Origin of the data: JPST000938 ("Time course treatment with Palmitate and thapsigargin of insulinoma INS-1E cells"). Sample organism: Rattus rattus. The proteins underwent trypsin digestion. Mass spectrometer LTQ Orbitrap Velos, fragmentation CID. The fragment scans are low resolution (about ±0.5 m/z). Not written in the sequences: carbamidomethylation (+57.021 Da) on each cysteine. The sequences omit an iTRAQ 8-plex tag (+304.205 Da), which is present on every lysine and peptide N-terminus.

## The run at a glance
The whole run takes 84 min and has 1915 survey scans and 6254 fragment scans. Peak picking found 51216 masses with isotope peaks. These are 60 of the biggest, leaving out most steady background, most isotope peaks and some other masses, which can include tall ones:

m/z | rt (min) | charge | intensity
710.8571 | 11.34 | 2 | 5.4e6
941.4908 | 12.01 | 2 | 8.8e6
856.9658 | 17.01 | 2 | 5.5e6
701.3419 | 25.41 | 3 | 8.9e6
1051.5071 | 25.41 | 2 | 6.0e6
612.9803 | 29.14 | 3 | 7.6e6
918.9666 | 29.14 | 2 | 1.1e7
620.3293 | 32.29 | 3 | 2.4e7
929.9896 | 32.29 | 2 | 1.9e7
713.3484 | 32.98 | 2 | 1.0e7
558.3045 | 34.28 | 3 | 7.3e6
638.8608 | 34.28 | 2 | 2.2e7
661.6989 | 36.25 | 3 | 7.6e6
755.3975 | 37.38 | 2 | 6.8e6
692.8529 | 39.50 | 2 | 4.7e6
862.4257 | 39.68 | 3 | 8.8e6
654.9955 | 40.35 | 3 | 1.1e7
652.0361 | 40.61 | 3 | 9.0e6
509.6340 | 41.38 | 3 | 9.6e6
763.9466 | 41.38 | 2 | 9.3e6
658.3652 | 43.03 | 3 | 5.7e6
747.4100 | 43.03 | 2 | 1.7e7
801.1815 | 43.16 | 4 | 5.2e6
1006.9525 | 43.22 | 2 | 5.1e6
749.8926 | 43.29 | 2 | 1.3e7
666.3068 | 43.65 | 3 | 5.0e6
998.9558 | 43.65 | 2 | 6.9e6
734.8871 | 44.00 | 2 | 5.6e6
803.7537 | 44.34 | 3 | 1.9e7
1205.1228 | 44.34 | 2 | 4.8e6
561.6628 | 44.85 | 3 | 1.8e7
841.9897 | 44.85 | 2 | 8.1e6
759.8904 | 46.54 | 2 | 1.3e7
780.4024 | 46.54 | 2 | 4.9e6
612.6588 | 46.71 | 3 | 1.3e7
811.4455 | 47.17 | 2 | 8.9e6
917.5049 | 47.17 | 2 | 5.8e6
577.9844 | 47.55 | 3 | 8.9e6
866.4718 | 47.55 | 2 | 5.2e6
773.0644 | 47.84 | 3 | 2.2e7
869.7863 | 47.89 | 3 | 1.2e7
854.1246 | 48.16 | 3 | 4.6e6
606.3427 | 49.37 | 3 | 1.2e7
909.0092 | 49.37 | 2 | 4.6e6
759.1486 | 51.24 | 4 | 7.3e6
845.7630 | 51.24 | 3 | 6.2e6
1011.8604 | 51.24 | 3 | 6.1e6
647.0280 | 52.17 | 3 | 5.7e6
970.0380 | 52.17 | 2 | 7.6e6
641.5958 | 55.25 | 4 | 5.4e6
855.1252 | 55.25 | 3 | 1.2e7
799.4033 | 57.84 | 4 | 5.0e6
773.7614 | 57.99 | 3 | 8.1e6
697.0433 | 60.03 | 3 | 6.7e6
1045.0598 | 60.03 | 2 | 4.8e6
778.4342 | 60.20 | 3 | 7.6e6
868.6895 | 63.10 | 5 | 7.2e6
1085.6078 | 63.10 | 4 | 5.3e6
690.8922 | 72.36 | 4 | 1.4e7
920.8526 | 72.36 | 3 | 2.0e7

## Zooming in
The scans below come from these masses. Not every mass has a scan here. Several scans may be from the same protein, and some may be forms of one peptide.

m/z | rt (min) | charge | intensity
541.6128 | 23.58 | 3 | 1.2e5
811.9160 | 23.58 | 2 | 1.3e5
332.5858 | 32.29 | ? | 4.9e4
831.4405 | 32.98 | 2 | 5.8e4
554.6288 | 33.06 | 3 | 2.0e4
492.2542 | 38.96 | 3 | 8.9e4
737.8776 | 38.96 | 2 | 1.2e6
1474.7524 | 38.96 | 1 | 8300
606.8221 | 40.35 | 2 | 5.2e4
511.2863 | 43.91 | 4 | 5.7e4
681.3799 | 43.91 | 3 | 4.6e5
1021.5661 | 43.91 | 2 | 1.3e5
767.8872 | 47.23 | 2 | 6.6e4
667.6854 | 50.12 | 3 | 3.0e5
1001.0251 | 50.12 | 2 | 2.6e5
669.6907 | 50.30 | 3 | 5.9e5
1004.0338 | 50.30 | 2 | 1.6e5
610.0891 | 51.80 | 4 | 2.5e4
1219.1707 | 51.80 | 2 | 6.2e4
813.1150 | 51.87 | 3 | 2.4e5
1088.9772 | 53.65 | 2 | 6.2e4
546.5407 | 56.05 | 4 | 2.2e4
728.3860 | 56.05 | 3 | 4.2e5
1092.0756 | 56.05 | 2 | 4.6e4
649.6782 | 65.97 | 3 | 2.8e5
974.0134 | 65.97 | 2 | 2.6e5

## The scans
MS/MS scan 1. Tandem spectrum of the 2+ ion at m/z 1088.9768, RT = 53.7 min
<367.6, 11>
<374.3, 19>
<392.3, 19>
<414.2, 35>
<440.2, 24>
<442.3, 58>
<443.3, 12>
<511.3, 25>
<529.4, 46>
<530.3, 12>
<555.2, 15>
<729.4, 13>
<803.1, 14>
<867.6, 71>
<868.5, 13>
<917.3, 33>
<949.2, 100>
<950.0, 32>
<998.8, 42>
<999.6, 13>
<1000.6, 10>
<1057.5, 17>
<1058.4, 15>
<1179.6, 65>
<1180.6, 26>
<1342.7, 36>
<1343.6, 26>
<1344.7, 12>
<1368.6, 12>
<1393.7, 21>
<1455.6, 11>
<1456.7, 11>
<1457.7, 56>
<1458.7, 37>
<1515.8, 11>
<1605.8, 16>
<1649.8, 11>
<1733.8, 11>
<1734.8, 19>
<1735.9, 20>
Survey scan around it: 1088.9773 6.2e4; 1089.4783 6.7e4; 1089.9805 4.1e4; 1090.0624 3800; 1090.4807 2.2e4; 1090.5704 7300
Peptide candidates: {"HSPSGM[Oxidation]FDYDFEYVY": 0.99}
Protein: Chromatin modification-related protein MEAF6 (Meaf6, A0A8I6AMU4, Rattus norvegicus)
Fragment annotation: 414.2 (a1), 442.3 (b1), 443.3 (b1 13C), 511.3 (b2-H2O), 529.4 (b2), 530.3 (b2 13C), 555.2 (y4-H2O), 729.4 (b10++), 803.1 (b11++), 867.6 (b12++), 917.3 (b6), 949.2 (b13++), 998.8 (b14++), 1179.6 (b8), 1180.6 (b8 13C), 1342.7 (b9), 1343.6 (b9 13C), 1457.7 (b10), 1458.7 (b10 13C), 1733.8 (b12)

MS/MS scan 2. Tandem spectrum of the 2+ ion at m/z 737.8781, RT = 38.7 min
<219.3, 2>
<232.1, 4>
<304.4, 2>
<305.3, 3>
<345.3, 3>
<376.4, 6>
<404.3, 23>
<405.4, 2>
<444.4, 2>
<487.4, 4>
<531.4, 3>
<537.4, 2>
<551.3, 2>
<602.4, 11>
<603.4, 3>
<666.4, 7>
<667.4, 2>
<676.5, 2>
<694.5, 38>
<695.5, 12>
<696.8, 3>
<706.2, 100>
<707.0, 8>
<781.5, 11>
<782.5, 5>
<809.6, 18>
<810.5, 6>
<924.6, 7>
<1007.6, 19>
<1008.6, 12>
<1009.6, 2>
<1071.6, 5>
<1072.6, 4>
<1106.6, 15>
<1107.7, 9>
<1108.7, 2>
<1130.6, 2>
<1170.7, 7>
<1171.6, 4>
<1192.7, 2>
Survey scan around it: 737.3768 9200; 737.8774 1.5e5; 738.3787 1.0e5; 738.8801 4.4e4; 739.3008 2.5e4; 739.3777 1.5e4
Peptide candidates: {"VM[Oxidation]DDYSVIGR": 0.99}
Protein: Selenocysteine-specific elongation factor (Eefsec, A0A8I6AN39, Rattus norvegicus)
Fragment annotation: 232.1 (y2), 345.3 (y3), 376.4 (a1), 404.3 (b1), 444.4 (y4), 531.4 (y5), 551.3 (b2), 666.4 (b3), 667.4 (b3 13C), 676.5 (y6-H2O), 694.5 (y6), 695.5 (y6 13C), 781.5 (b4), 782.5 (b4 13C), 809.6 (y7), 810.5 (y7 13C), 924.6 (y8), 1071.6 (y9), 1072.6 (y9 13C), 1130.6 (b7)

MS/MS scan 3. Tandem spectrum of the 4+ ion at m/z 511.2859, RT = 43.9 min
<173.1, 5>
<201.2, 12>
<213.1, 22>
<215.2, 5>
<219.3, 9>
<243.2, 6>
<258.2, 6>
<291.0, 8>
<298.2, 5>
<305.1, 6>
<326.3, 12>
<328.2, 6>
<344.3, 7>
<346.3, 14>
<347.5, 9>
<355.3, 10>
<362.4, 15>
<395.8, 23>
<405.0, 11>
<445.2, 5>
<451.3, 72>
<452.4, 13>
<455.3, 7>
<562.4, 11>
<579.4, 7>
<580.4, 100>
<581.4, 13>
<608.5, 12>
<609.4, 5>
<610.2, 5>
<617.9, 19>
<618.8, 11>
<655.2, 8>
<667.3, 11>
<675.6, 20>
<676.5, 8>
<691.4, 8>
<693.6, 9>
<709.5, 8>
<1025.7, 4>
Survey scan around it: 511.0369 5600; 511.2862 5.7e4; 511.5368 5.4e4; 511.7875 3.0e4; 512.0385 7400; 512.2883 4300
Peptide candidates: {"GM[Oxidation]VTVTDPDLIEK": 0.99}
Protein: Ubiquitin-like modifier activating enzyme 6 (Uba6, A0ABK0LTY5, Rattus norvegicus)
Fragment annotation: 291.0 (y2++), 355.3 (b4++), 362.4 (b1), 405.0 (b5++), 451.3 (y1), 452.4 (y1 13C), 455.3 (b6++), 562.4 (y2-H2O), 580.4 (y2 or a3), 608.5 (b3), 609.4 (b3 13C), 617.9 (y8++), 675.6 (b10++), 691.4 (b4-H2O), 693.6 (y3), 709.5 (b4)

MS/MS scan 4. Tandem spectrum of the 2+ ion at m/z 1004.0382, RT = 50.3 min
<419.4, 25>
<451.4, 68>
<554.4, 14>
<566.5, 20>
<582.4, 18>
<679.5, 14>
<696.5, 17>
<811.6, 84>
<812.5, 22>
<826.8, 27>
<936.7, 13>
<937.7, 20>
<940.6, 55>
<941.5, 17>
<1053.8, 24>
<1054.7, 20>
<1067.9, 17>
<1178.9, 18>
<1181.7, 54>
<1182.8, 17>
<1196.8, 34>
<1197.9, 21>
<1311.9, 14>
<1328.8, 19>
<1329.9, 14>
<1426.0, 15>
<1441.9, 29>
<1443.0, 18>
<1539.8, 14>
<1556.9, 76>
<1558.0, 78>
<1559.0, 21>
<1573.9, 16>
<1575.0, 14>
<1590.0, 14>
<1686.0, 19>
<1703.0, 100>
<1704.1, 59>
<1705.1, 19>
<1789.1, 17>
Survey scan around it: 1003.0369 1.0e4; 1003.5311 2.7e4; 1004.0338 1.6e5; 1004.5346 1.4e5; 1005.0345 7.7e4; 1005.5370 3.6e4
Peptide candidates: {"NYNDELQFLDK": 0.99}
Protein: RNA-splicing ligase RtcB homolog (Rtcb, Q6AYT3, Rattus norvegicus)
Fragment annotation: 419.4 (b1), 451.4 (y1), 554.4 (a2), 566.5 (y2), 582.4 (b2), 679.5 (b3-NH3 or y3), 696.5 (b3), 811.6 (b4), 812.5 (b4 13C), 826.8 (y4), 936.7 (y5-H2O), 937.7 (y5-NH3), 940.6 (b5), 941.5 (b5 13C), 1053.8 (b6), 1054.7 (b6 13C), 1067.9 (y6), 1178.9 (y7-H2O), 1181.7 (b7), 1182.8 (b7 13C), 1196.8 (y7), 1197.9 (y7 13C), 1311.9 (y8), 1328.8 (b8), 1329.9 (b8 13C), 1426.0 (y9), 1441.9 (b9), 1443.0 (b9 13C), 1539.8 (b10-NH3), 1556.9 (b10), 1558.0 (b10 13C)

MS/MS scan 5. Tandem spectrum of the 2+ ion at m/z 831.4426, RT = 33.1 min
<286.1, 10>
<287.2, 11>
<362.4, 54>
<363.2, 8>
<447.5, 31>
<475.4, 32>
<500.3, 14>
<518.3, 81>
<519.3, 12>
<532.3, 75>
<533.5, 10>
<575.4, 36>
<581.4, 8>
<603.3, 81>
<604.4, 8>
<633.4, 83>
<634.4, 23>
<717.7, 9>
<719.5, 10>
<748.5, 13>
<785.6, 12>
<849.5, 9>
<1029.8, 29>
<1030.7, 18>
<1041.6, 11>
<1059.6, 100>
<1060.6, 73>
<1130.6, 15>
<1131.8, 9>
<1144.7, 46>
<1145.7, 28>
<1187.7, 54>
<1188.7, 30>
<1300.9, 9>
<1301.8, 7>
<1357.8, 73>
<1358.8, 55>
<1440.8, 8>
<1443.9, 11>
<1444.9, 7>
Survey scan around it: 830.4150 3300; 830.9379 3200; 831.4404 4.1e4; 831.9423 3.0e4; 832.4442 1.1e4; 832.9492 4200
Peptide candidates: {"GLGAPLTDDQQSR": 0.99}
Protein: TRIO and F-actin binding protein (Triobp, A0ABK0LC42, Rattus norvegicus)
Fragment annotation: 362.4 (b1), 363.2 (b1 13C), 447.5 (a2), 475.4 (b2), 500.3 (y4-H2O), 518.3 (y4), 519.3 (y4 13C), 532.3 (b3), 533.5 (b3 13C), 575.4 (a4), 603.3 (b4), 604.4 (b4 13C), 633.4 (y5), 634.4 (y5 13C), 748.5 (y6), 785.6 (a6), 849.5 (y7), 1029.8 (b8), 1030.7 (b8 13C), 1041.6 (y9-H2O), 1059.6 (y9), 1060.6 (y9 13C), 1130.6 (y10), 1131.8 (y10 13C), 1144.7 (b9), 1145.7 (b9 13C), 1187.7 (y11), 1188.7 (y11 13C), 1300.9 (y12), 1301.8 (y12 13C)

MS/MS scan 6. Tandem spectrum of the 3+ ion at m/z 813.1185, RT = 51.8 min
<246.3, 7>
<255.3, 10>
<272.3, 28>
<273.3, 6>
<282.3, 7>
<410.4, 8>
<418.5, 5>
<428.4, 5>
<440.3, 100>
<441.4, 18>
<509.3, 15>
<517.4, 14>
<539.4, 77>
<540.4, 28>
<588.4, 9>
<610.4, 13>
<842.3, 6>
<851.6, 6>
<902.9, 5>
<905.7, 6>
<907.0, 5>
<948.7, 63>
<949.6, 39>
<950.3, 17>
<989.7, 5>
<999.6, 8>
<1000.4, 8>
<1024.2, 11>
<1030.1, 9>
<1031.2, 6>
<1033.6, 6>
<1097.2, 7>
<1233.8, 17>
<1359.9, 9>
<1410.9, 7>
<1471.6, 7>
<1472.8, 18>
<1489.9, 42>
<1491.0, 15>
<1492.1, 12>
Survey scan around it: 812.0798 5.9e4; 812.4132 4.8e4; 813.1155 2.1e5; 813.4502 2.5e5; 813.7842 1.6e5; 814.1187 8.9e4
Peptide candidates: {"LVAADNQDTGSLPQLAVPAPR": 0.90}
Protein: K Homology domain-containing protein (Ankhd1, A0ABK0LAD1, Rattus norvegicus)
Fragment annotation: 255.3 (y2-NH3), 272.3 (y2), 418.5 (b1), 440.3 (y4), 441.4 (y4 13C), 517.4 (b2), 539.4 (y5), 540.4 (y5 13C), 588.4 (b3), 610.4 (y6), 851.6 (y8), 905.7 (b15-H2O++), 948.7 (y9), 949.6 (y9 13C), 950.3 (b16++), 999.6 (b17++ or b7-NH3), 1472.8 (b12-NH3), 1489.9 (b12), 1491.0 (b12 13C)

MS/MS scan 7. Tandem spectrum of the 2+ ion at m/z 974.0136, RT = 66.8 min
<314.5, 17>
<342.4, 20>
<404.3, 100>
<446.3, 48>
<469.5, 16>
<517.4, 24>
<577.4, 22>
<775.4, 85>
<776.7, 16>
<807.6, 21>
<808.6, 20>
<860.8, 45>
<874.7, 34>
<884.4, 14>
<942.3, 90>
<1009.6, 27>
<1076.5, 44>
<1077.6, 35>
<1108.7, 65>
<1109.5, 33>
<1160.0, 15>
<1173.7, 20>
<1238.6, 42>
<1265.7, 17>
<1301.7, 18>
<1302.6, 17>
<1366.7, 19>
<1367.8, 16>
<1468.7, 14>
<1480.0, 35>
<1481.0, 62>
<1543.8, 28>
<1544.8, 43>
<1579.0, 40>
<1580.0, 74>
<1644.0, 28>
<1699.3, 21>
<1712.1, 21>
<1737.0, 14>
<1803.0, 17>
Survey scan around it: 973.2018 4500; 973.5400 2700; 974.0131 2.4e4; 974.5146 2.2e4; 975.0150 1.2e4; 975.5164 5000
Peptide candidates: {"VIEEVSDM[Oxidation]FAFIAR": 0.99}
Protein: Prolyl endopeptidase (Prep, O70196, Rattus norvegicus)
Fragment annotation: 404.3 (b1), 517.4 (b2), 577.4 (y5), 775.4 (b4), 874.7 (b5), 1076.5 (b7), 1077.6 (b7 13C), 1301.7 (y11), 1302.6 (y11 13C), 1543.8 (y13)

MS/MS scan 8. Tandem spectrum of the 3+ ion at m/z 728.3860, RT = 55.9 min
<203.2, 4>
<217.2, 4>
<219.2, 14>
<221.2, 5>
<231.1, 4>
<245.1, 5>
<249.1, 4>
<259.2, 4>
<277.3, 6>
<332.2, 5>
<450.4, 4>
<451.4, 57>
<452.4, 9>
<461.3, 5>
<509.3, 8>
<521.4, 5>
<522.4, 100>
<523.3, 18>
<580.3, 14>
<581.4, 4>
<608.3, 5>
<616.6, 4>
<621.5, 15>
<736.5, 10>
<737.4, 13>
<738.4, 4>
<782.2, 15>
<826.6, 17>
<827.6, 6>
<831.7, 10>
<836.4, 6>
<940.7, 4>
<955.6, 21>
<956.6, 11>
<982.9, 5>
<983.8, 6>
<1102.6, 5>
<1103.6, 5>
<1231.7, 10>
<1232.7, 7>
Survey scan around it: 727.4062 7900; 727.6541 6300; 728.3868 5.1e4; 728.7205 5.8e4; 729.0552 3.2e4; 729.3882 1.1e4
Peptide candidates: {"GFAFVEFESEDVAK": 0.99}
Protein: MKI67 FHA domain-interacting nucleolar phosphoprotein (Nifk, Q5RJM0, Rattus norvegicus)
Fragment annotation: 451.4 (y1), 452.4 (y1 13C), 509.3 (b2), 522.4 (y2), 523.3 (y2 13C), 580.3 (b3), 581.4 (b3 13C), 616.6 (b8++), 621.5 (y3), 736.5 (y4), 782.2 (b11++), 826.6 (b5), 827.6 (b5 13C), 831.7 (b12++), 955.6 (b6), 956.6 (b6 13C), 1102.6 (b7), 1231.7 (b8), 1232.7 (b8 13C)

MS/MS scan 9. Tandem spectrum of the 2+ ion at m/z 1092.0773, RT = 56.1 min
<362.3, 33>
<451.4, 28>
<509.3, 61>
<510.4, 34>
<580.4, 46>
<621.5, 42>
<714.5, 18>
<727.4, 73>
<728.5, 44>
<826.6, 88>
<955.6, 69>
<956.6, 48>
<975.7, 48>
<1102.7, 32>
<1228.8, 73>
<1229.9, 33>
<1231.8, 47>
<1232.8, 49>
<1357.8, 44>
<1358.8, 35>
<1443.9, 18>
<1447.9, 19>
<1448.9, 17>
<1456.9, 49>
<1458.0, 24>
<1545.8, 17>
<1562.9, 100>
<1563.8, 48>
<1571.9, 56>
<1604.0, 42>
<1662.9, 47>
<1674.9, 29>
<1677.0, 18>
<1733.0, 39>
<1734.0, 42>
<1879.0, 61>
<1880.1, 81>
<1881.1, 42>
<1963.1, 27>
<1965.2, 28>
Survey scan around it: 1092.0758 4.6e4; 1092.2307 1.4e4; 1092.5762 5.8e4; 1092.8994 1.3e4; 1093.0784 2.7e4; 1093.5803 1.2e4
Same neutral mass as scan 8, in a different charge state and at about the same time. Shared peaks include scan 8's b2, b3, b5, b6, b7, b8, y1 and y3.
Peptide candidates: {"GFAFVEFESEDVAK": 0.99}
Protein: MKI67 FHA domain-interacting nucleolar phosphoprotein (Nifk, Q5RJM0, Rattus norvegicus)
Fragment annotation: 362.3 (b1), 451.4 (y1), 509.3 (b2), 580.4 (b3), 621.5 (y3), 727.4 (b4), 728.5 (b4 13C), 826.6 (b5), 955.6 (b6), 956.6 (b6 13C), 1102.7 (b7), 1228.8 (y8), 1229.9 (y8 13C), 1231.8 (b8), 1357.8 (y9), 1358.8 (y9 13C), 1447.9 (b10), 1448.9 (b10 13C), 1456.9 (y10), 1458.0 (y10 13C), 1545.8 (b11-NH3), 1562.9 (b11), 1563.8 (b11 13C), 1604.0 (y11), 1674.9 (y12), 1733.0 (b13), 1734.0 (b13 13C)

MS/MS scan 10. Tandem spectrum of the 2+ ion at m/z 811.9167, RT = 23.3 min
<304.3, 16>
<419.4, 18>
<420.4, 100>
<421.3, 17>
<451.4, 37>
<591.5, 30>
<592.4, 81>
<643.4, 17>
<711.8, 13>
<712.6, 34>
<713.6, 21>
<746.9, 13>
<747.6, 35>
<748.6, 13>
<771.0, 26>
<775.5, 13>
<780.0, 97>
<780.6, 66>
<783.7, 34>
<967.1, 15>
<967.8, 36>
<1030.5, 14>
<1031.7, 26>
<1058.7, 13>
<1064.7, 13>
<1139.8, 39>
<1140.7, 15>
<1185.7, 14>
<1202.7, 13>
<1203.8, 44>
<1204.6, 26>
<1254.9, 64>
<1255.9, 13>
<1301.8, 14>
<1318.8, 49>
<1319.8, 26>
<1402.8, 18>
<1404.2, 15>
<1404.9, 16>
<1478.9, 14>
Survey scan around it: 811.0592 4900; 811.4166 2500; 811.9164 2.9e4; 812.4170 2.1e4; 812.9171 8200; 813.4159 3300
Peptide candidates: {"DGDM[Oxidation]TAFNK": 0.99}
Protein: Eukaryotic translation initiation factor 4E nuclear import factor 1 (Eif4enif1, A0A8I6A9M0, Rattus norvegicus)
Fragment annotation: 420.4 (b1), 421.3 (b1 13C), 451.4 (y1), 592.4 (b3), 712.6 (y3), 783.7 (y4), 1031.7 (y6), 1058.7 (b7), 1185.7 (y8-H2O), 1203.8 (y8), 1204.6 (y8 13C)

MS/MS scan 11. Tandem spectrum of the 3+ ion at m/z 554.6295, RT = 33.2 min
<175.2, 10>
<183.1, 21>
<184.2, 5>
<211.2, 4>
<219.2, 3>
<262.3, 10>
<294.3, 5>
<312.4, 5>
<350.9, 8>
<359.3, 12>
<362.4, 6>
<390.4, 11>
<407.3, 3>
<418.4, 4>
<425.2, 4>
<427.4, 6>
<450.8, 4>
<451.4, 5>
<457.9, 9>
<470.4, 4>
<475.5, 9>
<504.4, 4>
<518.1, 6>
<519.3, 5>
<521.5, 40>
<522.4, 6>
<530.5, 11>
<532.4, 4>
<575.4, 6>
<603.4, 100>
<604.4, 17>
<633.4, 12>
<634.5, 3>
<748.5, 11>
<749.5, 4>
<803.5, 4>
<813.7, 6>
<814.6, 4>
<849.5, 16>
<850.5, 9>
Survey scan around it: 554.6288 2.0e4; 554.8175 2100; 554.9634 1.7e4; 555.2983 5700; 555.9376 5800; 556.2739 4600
Same neutral mass as scan 5, at another charge and at about the same time. Shared peaks include that scan's b1, b2, b3, b4, y5, y6 and y7.
Peptide candidates: {"GLGAPLTDDQQSR": 0.99}
Protein: TRIO and F-actin binding protein (Triobp, A0ABK0LC42, Rattus norvegicus)
Fragment annotation: 175.2 (y1), 262.3 (y2), 350.9 (b5++), 362.4 (b1), 390.4 (y3), 407.3 (b6++), 457.9 (b7++), 475.5 (b2), 504.4 (a3), 521.5 (y9-H2O++), 530.5 (y9++), 532.4 (b3), 603.4 (b4), 604.4 (b4 13C), 633.4 (y5), 634.5 (y5 13C), 748.5 (y6), 749.5 (y6 13C), 813.7 (b6), 849.5 (y7), 850.5 (y7 13C)

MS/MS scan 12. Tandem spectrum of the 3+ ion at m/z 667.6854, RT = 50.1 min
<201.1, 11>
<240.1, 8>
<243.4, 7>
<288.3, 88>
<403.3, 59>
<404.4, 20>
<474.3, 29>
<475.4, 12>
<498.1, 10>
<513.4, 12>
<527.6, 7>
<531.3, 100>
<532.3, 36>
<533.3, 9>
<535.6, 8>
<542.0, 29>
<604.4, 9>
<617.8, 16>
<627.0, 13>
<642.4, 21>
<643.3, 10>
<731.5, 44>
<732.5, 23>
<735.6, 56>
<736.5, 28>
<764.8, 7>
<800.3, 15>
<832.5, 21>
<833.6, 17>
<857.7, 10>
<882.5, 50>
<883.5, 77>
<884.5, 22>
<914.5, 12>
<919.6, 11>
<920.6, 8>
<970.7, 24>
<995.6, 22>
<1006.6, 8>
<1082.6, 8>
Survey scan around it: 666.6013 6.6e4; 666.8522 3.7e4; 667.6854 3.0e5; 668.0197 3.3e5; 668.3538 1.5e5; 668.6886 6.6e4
Peptide candidates: {"TSEIFLSSTAEGADLR": 0.99}
Protein: K Homology domain-containing protein (Ankhd1, A0ABK0LAD1, Rattus norvegicus)
Fragment annotation: 288.3 (y2), 403.3 (y3), 404.4 (y3 13C), 474.3 (y4), 513.4 (y5-H2O), 531.3 (y5), 532.3 (y5 13C), 542.0 (b7++), 604.4 (b3-H2O), 627.0 (b9-H2O++), 642.4 (y6-H2O), 731.5 (y7), 732.5 (y7 13C), 735.6 (b4 or b11++), 764.8 (b12++), 800.3 (b13++), 832.5 (y8), 857.7 (b14++), 882.5 (b5), 919.6 (y9), 920.6 (y9 13C), 995.6 (b6), 1006.6 (y10), 1082.6 (b7)

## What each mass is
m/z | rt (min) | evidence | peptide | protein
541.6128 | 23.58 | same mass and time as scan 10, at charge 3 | DGDM[Oxidation]TAFNK | Eif4enif1
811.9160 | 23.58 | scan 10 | DGDM[Oxidation]TAFNK | Eif4enif1
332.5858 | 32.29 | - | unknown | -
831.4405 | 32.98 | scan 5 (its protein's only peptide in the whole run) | GLGAPLTDDQQSR | Triobp (rests on one peptide)
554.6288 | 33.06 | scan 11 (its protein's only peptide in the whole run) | GLGAPLTDDQQSR | Triobp (rests on one peptide)
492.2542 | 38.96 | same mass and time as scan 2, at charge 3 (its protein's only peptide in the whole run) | VM[Oxidation]DDYSVIGR | Eefsec (rests on one peptide)
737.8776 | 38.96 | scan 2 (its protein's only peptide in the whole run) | VM[Oxidation]DDYSVIGR | Eefsec (rests on one peptide)
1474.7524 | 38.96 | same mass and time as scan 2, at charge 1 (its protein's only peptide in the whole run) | VM[Oxidation]DDYSVIGR | Eefsec (rests on one peptide)
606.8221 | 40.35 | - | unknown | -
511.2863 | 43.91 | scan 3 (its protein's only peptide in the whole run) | GM[Oxidation]VTVTDPDLIEK | Uba6 (rests on one peptide)
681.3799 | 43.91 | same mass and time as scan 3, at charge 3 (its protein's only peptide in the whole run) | GM[Oxidation]VTVTDPDLIEK | Uba6 (rests on one peptide)
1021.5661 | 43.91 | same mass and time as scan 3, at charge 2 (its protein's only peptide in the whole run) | GM[Oxidation]VTVTDPDLIEK | Uba6 (rests on one peptide)
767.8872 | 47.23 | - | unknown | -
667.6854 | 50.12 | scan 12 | TSEIFLSSTAEGADLR | Ankhd1
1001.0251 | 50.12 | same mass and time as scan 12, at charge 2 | TSEIFLSSTAEGADLR | Ankhd1
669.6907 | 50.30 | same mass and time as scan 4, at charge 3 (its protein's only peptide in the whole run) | NYNDELQFLDK | Rtcb (rests on one peptide)
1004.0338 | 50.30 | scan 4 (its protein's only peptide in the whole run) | NYNDELQFLDK | Rtcb (rests on one peptide)
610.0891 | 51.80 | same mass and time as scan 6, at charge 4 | LVAADNQDTGSLPQLAVPAPR | Ankhd1
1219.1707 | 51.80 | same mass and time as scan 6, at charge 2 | LVAADNQDTGSLPQLAVPAPR | Ankhd1
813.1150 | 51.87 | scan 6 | LVAADNQDTGSLPQLAVPAPR | Ankhd1
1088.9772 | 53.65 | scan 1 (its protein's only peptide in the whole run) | HSPSGM[Oxidation]FDYDFEYVY | Meaf6 (rests on one peptide)
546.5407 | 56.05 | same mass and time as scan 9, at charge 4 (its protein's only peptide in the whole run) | GFAFVEFESEDVAK | Nifk (rests on one peptide)
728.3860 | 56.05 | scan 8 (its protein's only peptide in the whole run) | GFAFVEFESEDVAK | Nifk (rests on one peptide)
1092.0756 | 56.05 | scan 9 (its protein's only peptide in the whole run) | GFAFVEFESEDVAK | Nifk (rests on one peptide)
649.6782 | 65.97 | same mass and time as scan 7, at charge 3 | VIEEVSDM[Oxidation]FAFIAR | Prep
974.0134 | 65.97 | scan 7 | VIEEVSDM[Oxidation]FAFIAR | Prep

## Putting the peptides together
- Scans 6 and 12: 2 peptides of K Homology domain-containing protein (Ankhd1, A0ABK0LAD1, Rattus norvegicus). These scans cover residues 114-129 and 2102-2122 of its 2540 residues.